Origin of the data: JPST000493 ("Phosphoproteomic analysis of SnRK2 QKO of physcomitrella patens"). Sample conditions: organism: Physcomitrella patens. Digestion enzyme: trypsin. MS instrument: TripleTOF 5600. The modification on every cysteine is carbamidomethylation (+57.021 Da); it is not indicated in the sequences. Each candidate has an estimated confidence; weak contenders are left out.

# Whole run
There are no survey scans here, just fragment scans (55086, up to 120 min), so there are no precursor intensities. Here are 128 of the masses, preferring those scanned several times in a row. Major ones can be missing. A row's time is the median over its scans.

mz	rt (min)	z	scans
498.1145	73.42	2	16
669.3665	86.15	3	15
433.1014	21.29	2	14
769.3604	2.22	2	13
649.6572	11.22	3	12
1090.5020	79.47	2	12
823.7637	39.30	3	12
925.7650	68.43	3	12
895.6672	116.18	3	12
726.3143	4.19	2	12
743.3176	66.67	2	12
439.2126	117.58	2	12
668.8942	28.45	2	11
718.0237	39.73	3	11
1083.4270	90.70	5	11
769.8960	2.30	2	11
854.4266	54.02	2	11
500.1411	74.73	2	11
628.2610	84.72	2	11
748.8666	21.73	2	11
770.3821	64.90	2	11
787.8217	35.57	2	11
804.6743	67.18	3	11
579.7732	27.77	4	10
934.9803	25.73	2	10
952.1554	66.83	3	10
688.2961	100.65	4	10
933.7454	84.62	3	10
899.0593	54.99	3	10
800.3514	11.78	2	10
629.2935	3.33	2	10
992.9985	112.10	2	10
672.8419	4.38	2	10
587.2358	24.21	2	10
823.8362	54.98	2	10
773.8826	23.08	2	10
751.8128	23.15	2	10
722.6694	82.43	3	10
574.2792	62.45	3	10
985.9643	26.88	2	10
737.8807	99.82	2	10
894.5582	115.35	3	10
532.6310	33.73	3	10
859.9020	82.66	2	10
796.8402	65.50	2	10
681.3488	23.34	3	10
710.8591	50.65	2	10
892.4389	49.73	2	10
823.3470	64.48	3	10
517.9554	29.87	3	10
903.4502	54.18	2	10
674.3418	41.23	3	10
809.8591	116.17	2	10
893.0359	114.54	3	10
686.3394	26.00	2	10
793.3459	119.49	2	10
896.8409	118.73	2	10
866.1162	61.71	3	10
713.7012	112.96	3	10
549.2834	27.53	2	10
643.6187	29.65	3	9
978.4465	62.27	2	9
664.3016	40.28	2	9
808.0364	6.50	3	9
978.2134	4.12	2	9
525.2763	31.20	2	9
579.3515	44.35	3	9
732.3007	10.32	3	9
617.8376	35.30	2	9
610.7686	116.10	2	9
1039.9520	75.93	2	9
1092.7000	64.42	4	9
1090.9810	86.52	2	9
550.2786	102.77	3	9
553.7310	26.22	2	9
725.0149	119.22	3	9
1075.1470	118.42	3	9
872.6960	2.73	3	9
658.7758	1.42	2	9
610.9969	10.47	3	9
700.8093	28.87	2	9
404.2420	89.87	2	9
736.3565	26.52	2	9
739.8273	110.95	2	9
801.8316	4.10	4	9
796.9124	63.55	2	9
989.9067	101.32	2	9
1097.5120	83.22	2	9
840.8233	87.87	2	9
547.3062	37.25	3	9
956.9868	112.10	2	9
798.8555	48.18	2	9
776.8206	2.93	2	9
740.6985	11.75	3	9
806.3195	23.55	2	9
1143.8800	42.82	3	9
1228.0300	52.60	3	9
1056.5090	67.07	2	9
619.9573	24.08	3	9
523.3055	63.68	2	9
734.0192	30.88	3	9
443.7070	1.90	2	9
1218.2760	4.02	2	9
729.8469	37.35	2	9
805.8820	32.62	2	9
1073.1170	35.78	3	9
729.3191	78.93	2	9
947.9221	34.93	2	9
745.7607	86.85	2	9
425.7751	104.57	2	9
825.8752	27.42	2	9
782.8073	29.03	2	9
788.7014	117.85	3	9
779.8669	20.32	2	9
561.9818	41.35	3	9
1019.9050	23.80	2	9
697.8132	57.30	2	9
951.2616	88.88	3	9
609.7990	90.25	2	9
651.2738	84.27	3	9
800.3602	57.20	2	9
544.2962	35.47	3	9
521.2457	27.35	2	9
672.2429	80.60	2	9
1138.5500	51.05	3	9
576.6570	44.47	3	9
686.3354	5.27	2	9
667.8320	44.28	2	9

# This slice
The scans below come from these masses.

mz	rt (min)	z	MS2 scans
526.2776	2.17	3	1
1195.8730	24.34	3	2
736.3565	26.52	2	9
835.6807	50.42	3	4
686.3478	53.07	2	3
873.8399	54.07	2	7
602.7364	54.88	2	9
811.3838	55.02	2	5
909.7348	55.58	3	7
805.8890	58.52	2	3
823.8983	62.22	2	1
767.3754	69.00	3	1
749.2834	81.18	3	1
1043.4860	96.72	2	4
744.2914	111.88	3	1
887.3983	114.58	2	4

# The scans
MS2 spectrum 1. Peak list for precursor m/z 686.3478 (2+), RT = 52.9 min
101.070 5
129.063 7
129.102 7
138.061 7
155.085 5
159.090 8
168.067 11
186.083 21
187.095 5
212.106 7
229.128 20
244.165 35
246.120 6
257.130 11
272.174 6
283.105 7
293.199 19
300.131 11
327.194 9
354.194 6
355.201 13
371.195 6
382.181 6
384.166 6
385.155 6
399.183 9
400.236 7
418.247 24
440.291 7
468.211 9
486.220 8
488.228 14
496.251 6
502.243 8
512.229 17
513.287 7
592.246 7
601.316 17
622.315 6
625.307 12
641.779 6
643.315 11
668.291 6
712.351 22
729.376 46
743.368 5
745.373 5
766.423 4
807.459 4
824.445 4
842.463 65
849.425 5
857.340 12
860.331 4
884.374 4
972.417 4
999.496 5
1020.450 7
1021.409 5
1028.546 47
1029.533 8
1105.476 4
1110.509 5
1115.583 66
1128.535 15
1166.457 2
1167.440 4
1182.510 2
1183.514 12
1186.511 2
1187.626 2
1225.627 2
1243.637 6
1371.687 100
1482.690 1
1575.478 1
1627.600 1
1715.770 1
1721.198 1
Best hit: GAGASWIQLDEPK
Probability: 0.99
Not ruled out: none close
Fragment ions: 244.165 y2+; 488.228 y4+; 601.316 y5+; 729.376 y6+; 842.463 y7+; 1028.546 y8+; 1115.583 y9+; 1243.637 y11+; 622.315 y11++; 643.315 b7+; 999.496 b10+; 1128.535 b11+; 129.102 y1-H2O+; 355.201 y3-H2O+; 712.351 y6-NH3+; 824.445 y7-H2O+; 1225.627 y11-H2O+; 512.229 b6-H2O+; 625.307 b7-H2O+; 1110.509 b11-H2O+; 101.070 a2+; 1371.687 parent+; 486.220 internal QLDE; 159.090 imm. W

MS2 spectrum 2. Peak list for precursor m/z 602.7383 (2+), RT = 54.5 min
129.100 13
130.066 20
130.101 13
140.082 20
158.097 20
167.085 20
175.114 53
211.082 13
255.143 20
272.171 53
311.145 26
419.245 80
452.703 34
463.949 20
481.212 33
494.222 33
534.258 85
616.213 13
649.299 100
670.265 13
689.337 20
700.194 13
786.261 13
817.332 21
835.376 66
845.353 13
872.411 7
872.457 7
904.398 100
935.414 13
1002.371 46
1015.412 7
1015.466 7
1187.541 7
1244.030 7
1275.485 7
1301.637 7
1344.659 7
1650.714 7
Best hit: TTS(+79.97)WDDFPR
Probability: 0.99
Not ruled out: none close
Fragment ions: 272.171 y2+; 419.245 y3+; 534.258 y4+; 649.299 y5+; 835.376 y6+; 1002.371 y7+; 255.143 y2-NH3+; 904.398 y7-H3PO4+; 452.703 y7-H3PO4++

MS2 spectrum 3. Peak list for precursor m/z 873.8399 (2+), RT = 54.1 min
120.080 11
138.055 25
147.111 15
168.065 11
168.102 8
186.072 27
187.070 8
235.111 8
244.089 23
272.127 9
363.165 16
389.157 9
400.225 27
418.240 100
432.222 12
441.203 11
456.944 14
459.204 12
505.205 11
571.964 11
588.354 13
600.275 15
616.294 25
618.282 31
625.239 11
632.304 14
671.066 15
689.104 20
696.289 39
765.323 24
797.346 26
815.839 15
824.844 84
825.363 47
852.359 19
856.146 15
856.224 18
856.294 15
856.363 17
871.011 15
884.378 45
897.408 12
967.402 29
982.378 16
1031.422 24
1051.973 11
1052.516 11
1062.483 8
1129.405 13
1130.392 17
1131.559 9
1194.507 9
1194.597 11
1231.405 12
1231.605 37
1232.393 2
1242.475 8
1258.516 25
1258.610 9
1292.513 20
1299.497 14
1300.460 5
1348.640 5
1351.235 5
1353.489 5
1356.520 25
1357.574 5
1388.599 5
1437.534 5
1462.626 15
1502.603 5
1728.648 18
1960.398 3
Best hit: DAGFGGLM(+15.99)STAS(+79.97)DM(+15.99)FK
Probability: 0.80
Not ruled out: DAGFGGLM(+15.99)ST(+79.97)ASDM(+15.99)FK (confidence 0.15)
Fragment ions (top candidate): 147.111 y1+; 982.378 y8+; 1129.405 y9+; 1242.475 y10+; 1299.497 y11+; 1356.520 y12+; 187.070 b2+; 244.089 b3+; 505.205 b6+; 618.282 b7+; 765.323 b8+; 852.359 b9+; 696.289 y6-H3PO4+; 797.346 y7-H3PO4+; 884.378 y8-H3PO4+; 1031.422 y9-H3PO4+; 1292.513 y12-CH4SO+; 1462.626 y14-H3PO4+; 600.275 b7-H2O+; 1502.603 b15-H3PO4+; 824.844 parent-H3PO4++; 120.080 imm. F

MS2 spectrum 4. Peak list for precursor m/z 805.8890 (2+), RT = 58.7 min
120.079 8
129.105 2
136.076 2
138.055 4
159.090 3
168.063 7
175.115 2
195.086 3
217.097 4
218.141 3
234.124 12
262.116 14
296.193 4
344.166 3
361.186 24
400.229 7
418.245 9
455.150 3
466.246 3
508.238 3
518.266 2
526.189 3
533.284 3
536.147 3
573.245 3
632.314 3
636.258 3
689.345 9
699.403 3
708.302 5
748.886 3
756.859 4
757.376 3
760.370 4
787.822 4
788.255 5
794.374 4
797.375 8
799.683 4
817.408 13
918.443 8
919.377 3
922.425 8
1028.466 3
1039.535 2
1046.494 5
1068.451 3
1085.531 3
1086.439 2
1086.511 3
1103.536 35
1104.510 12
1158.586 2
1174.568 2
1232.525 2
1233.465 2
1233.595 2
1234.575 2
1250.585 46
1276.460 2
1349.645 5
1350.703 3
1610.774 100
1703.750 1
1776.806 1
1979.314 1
Best hit: NFVFGQTGAGNNWAK
Probability: 0.99
Not ruled out: none close
Fragment ions: 518.266 y4+; 632.314 y5+; 689.345 y6+; 760.370 y7+; 817.408 y8+; 918.443 y9+; 1046.494 y10+; 1103.536 y11+; 1250.585 y12+; 1349.645 y13+; 262.116 b2+; 361.186 b3+; 794.374 b7+; 922.425 b9+; 1028.466 y10-H2O+; 1085.531 y11-H2O+; 1086.511 y11-NH3+; 344.166 b3-NH3+; 234.124 a2+; 797.375 parent-NH3++; 120.079 imm. F; 159.090 imm. W

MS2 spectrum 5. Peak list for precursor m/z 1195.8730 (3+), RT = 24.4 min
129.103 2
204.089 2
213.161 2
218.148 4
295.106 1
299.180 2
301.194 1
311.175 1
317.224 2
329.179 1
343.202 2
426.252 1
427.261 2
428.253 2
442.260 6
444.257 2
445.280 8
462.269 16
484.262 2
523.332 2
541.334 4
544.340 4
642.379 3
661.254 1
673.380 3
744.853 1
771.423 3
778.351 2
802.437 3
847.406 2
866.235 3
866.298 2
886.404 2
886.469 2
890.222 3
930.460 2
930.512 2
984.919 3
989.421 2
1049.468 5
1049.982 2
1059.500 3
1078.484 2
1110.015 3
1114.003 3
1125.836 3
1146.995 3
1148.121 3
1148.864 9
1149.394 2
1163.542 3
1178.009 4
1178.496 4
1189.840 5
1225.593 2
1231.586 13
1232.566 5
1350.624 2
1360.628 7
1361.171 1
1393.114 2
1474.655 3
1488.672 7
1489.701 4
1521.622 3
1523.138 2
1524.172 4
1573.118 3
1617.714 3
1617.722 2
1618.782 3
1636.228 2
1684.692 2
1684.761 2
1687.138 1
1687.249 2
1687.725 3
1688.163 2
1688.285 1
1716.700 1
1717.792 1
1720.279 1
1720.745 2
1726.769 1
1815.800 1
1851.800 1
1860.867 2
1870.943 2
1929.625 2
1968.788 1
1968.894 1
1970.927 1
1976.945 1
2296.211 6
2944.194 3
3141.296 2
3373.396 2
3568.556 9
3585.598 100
Best hit: IVTGAVTEDS(+79.97)ESVDKNGSVEGAEGDEQEEVQVAK
Probability: 0.50
Not ruled out: IVTGAVTEDSES(+79.97)VDKNGSVEGAEGDEQEEVQVAK (confidence 0.35); IVTGAVTEDSESVDKNGS(+79.97)VEGAEGDEQEEVQVAK (confidence 0.10)
Fragment ions (top candidate): 218.148 y2+; 317.224 y3+; 445.280 y4+; 544.340 y5+; 673.380 y6+; 802.437 y7+; 1231.586 y11+; 1360.628 y12+; 1488.672 y14+; 744.853 y14++; 1617.722 y15+; 1860.867 y18+; 2944.194 y27+; 1523.138 y28++; 3373.396 y32+; 1687.249 y32++; 213.161 b2+; 442.260 b5+; 541.334 b6+; 642.379 b7+; 771.423 b8+; 886.469 b9+; 1968.894 b19+; 1049.468 b20++; 1178.009 b23++; 1521.622 b29++; 3141.296 b30+; 1684.761 b32++; 1720.279 b33++; 129.103 y1-H2O+; 428.253 y4-NH3+; 523.332 b6-H2O+; 1851.800 b18-H2O+; 886.404 b18-H3PO4++; 3585.598 parent+

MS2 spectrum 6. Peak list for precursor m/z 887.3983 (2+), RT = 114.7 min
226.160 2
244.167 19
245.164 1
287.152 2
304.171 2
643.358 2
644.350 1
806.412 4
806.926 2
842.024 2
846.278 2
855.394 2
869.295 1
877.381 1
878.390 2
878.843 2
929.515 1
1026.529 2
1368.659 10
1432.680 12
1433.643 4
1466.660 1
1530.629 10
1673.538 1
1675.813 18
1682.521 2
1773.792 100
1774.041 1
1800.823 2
Best hit: FRPLESQVS(+79.97)M(+15.99)GSDPK
Probability: 0.35
Not ruled out: FRPLES(+79.97)QVSM(+15.99)GSDPK (confidence 0.35); FRPLESQVSM(+15.99)GS(+79.97)DPK (confidence 0.20)
Fragment ions (top candidate): 244.167 y2+; 304.171 b2+; 643.358 b5+; 1530.629 b13+; 287.152 b2-NH3+; 1026.529 b9-H3PO4+; 1432.680 b13-H3PO4+; 855.394 parent-CH4SO++; 878.390 parent-H2O++; 1773.792 parent+

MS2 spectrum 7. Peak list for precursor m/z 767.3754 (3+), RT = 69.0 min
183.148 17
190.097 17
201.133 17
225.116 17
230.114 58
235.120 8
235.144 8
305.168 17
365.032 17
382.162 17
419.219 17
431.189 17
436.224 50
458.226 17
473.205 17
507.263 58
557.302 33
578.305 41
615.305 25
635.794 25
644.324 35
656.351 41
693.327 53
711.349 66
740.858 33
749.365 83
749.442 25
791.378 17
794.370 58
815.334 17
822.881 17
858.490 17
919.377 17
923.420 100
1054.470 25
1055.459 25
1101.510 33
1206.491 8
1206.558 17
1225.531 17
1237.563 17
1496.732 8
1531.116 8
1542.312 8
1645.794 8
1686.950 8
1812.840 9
Best hit: DITQVVTTSLSTMETDAANFR
Probability: 0.99
Not ruled out: none close
Fragment ions: 436.224 y3+; 507.263 y4+; 578.305 y5+; 693.327 y6+; 794.370 y7+; 923.420 y8+; 1054.470 y9+; 822.881 y15++; 458.226 b4+; 557.302 b5+; 656.351 b6+; 1225.531 y11-NH3+; 230.114 internal TQ

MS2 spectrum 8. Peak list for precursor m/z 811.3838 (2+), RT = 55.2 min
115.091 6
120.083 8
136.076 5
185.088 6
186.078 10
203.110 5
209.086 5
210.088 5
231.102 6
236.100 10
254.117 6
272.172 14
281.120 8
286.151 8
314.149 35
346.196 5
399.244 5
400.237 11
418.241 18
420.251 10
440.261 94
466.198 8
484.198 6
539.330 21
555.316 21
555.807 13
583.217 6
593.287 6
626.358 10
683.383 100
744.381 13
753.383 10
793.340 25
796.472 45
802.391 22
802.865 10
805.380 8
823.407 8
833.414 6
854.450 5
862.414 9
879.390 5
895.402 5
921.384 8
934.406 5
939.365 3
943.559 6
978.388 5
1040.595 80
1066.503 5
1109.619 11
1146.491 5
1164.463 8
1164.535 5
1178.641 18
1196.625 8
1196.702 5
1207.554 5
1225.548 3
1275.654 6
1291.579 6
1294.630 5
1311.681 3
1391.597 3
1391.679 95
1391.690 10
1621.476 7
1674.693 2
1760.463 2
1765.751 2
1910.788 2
Best hit: ETPSS(+79.97)PFLGSVPAPR
Probability: 0.98
Not ruled out: none close
Fragment ions: 272.172 y2+; 440.261 y4+; 539.330 y5+; 626.358 y6+; 683.383 y7+; 796.472 y8+; 1040.595 y10+; 1294.630 y12+; 1391.679 y13+; 231.102 b2+; 1109.619 y11-H3PO4+; 555.316 y11-H3PO4++; 1196.625 y12-H3PO4+; 484.198 b5-H3PO4+; 921.384 b8-H2O+; 978.388 b9-H2O+; 802.391 parent-H2O++; 802.865 parent-NH3++; 120.083 imm. F

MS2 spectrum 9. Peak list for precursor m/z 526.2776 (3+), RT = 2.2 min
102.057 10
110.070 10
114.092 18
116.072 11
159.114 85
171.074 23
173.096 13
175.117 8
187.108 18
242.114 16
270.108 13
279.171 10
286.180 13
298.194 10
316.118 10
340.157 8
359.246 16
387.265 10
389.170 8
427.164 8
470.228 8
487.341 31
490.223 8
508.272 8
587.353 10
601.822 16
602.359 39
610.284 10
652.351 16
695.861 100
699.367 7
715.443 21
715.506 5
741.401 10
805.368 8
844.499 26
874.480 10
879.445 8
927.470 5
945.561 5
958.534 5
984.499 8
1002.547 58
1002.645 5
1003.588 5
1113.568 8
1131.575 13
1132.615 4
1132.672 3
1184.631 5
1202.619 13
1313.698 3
Best hit: SVSTAEGTELDAIRK
Probability: 0.99
Not ruled out: none close
Fragment ions: 487.341 y4+; 602.359 y5+; 715.443 y6+; 844.499 y7+; 1002.547 y9+; 1202.619 y11+; 601.822 y11++; 652.351 y12++; 695.861 y13++; 187.108 b2+; 1113.568 y10-H2O+; 1184.631 y11-H2O+; 159.114 a2+

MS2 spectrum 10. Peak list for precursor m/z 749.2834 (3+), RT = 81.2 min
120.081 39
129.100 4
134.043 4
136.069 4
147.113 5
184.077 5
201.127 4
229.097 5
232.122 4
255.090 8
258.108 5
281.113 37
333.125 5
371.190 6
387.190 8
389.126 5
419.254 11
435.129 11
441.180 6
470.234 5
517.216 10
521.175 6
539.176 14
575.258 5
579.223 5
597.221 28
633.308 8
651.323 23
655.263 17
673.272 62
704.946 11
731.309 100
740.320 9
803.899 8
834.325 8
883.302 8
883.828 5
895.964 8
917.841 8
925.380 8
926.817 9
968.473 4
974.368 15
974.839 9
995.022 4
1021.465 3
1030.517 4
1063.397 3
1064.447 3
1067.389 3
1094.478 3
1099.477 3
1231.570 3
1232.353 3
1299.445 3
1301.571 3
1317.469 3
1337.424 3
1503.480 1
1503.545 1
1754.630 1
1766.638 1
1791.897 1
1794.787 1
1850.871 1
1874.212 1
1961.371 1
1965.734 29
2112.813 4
Best hit: KEEEKEES(+79.97)DDDM(+15.99)GFSLFD
Probability: 0.90
Not ruled out: none close
Fragment ions: 134.043 y1+; 281.113 y2+; 387.190 b3+; 1299.445 b10+; 883.302 b14++; 926.817 b15++; 1965.734 b16+; 2112.813 b17+; 834.325 b14-H3PO4++; 1754.630 b15-H3PO4+; 974.368 b16-H2O++; 974.839 b16-NH3++; 120.081 imm. F

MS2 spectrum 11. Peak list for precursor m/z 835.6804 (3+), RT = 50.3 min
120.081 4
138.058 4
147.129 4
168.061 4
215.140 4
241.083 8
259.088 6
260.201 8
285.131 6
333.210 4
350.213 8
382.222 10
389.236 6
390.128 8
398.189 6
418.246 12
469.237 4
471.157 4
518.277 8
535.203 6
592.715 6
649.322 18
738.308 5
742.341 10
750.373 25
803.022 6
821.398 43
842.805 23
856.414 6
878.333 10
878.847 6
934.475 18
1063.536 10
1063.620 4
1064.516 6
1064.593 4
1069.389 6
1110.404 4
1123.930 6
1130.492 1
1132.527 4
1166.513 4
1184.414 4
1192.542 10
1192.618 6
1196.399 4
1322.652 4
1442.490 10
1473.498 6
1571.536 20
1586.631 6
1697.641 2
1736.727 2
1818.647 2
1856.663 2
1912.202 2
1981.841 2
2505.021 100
Best hit: KKGS(+79.97)DEDNDDEEELATMEELK
Probability: 0.99
Not ruled out: none close
Fragment ions: 260.201 y2+; 389.236 y3+; 518.277 y4+; 649.322 y5+; 750.373 y6+; 821.398 y7+; 934.475 y8+; 1063.536 y9+; 1069.389 b9+; 535.203 b9++; 1184.414 b10+; 592.715 b10++; 1442.490 b12+; 1571.536 b13+; 842.805 b14++; 878.333 b15++; 742.341 b7-H3PO4+; 1586.631 b14-H3PO4+; 803.022 parent-H3PO4+++; 2505.021 parent+

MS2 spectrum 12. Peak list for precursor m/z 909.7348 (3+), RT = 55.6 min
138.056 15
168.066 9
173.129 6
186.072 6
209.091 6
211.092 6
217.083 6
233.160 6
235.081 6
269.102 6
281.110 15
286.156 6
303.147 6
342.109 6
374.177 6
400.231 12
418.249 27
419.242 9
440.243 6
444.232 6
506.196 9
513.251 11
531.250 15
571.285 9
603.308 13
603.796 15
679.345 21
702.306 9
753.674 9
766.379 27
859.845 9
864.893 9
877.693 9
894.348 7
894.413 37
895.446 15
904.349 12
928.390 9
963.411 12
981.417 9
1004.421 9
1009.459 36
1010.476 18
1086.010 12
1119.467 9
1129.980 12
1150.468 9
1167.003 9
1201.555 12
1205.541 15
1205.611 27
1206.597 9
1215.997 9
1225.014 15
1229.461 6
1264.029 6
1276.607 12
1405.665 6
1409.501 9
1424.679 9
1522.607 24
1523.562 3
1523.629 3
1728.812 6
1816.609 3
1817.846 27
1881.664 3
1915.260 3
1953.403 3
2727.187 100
Best hit: LNSFS(+79.97)PAAMHDAEAPVDGASGGVYQR
Probability: 0.75
Not ruled out: LNS(+79.97)FSPAAMHDAEAPVDGASGGVYQR (confidence 0.15)
Fragment ions (top candidate): 679.345 y6+; 766.379 y7+; 1009.459 y10+; 1205.611 y12+; 603.308 y12++; 1276.607 y13+; 1405.665 y14+; 1728.812 y17+; 864.893 y17++; 1522.607 b14+; 981.417 b19++; 286.156 y2-NH3+; 1201.555 y24-H3PO4++; 444.232 b4-H2O+; 531.250 b5-H3PO4+; 2727.187 parent+

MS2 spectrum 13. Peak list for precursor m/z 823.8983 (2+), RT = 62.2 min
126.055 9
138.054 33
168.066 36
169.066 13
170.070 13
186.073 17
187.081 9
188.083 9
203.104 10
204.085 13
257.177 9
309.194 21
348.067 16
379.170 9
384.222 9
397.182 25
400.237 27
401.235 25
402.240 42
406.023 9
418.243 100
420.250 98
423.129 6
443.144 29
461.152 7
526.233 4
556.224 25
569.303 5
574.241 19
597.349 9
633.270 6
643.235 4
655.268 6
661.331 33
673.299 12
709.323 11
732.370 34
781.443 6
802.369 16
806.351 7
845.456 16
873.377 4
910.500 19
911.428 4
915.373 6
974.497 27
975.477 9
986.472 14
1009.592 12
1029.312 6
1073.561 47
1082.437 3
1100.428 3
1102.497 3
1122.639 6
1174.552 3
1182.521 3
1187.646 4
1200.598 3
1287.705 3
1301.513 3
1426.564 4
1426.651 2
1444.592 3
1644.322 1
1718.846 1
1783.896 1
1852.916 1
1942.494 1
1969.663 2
Best hit: DDETIVEIAPM(+15.99)EIR
Probability: 0.99
Not ruled out: none close
Fragment ions: 661.331 y5+; 732.370 y6+; 845.456 y7+; 974.497 y8+; 1073.561 y9+; 1287.705 y11+; 461.152 b4+; 574.241 b5+; 673.299 b6+; 986.472 b9+; 910.500 y8-CH4SO+; 443.144 b4-H2O+; 556.224 b5-H2O+

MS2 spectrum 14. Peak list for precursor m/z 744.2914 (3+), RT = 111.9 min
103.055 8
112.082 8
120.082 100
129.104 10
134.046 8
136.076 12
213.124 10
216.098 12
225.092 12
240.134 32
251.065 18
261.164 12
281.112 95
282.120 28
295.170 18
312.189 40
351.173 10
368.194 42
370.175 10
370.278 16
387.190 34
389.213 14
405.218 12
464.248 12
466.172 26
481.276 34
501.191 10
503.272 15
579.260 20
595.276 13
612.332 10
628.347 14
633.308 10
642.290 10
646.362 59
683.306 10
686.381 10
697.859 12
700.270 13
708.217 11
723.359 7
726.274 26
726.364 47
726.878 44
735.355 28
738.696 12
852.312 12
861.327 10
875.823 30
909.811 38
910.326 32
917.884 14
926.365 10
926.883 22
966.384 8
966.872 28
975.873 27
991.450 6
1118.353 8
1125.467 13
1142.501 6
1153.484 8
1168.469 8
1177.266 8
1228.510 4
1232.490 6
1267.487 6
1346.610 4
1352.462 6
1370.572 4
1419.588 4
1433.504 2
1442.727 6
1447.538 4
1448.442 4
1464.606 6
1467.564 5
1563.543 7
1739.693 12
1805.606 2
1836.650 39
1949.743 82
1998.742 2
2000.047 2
Best hit: unidentified

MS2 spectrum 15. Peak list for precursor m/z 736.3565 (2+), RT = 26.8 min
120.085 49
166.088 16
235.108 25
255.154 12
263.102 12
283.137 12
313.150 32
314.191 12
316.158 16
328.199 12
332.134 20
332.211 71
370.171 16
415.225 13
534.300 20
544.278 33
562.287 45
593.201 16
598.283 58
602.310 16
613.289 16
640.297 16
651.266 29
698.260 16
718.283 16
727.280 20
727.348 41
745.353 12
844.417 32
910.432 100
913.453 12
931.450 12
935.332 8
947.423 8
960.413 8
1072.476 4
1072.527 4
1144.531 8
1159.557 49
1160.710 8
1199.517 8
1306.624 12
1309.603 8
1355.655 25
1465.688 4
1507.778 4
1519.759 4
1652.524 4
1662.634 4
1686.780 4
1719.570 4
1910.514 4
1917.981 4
Best hit: LVDSFPGQSIDFF
Probability: 0.99
Not ruled out: none close
Fragment ions: 166.088 y1+; 313.150 y2+; 910.432 y8+; 1144.531 y10+; 415.225 b4+; 562.287 b5+; 844.417 b8+; 931.450 b9+; 1159.557 b11+; 1306.624 b12+; 544.278 b5-H2O+; 913.453 b9-H2O+; 727.348 parent-H2O++; 370.171 internal PGQS; 598.283 internal PGQSID

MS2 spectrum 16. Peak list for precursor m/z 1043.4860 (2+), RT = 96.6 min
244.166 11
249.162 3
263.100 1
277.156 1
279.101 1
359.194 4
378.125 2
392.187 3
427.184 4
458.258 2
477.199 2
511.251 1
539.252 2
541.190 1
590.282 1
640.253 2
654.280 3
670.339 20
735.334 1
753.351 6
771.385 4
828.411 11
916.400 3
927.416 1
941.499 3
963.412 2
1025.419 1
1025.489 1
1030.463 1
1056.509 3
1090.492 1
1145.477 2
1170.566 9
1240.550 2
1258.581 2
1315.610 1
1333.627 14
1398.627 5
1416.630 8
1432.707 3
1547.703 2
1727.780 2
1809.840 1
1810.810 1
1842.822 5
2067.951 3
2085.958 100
Best hit: IYDFDVYNDLGTPDVDPK
Probability: 0.99
Not ruled out: none close
Fragment ions: 244.166 y2+; 359.194 y3+; 458.258 y4+; 670.339 y6+; 771.385 y7+; 828.411 y8+; 941.499 y9+; 1056.509 y10+; 1170.566 y11+; 1333.627 y12+; 1432.707 y13+; 1547.703 y14+; 1809.840 y16+; 277.156 b2+; 392.187 b3+; 539.252 b4+; 654.280 b5+; 753.351 b6+; 916.400 b7+; 1030.463 b8+; 1145.477 b9+; 1258.581 b10+; 1315.610 b11+; 1416.630 b12+; 1727.780 b15+; 1842.822 b16+; 735.334 b6-H2O+; 1240.550 b10-H2O+; 1398.627 b12-H2O+; 249.162 a2+; 279.101 internal YD; 427.184 internal PDVD; 477.199 internal DFDV

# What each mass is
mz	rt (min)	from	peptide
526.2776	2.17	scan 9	SVSTAEGTELDAIRK
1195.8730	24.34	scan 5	IVTGAVTEDS(+79.97)ESVDKNGSVEGAEGDEQEEVQVAK (site uncertain)
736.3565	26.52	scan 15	LVDSFPGQSIDFF
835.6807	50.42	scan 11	KKGS(+79.97)DEDNDDEEELATMEELK
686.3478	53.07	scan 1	GAGASWIQLDEPK
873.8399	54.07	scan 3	DAGFGGLM(+15.99)STAS(+79.97)DM(+15.99)FK (site uncertain)
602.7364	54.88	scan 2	TTS(+79.97)WDDFPR
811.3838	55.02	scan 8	ETPSS(+79.97)PFLGSVPAPR
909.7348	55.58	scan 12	LNSFS(+79.97)PAAMHDAEAPVDGASGGVYQR (site uncertain)
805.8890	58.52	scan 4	NFVFGQTGAGNNWAK
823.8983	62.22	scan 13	DDETIVEIAPM(+15.99)EIR
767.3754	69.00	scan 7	DITQVVTTSLSTMETDAANFR
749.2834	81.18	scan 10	KEEEKEES(+79.97)DDDM(+15.99)GFSLFD
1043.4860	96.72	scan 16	IYDFDVYNDLGTPDVDPK
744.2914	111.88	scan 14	unknown
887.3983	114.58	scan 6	FRPLESQVS(+79.97)M(+15.99)GSDPK (site uncertain)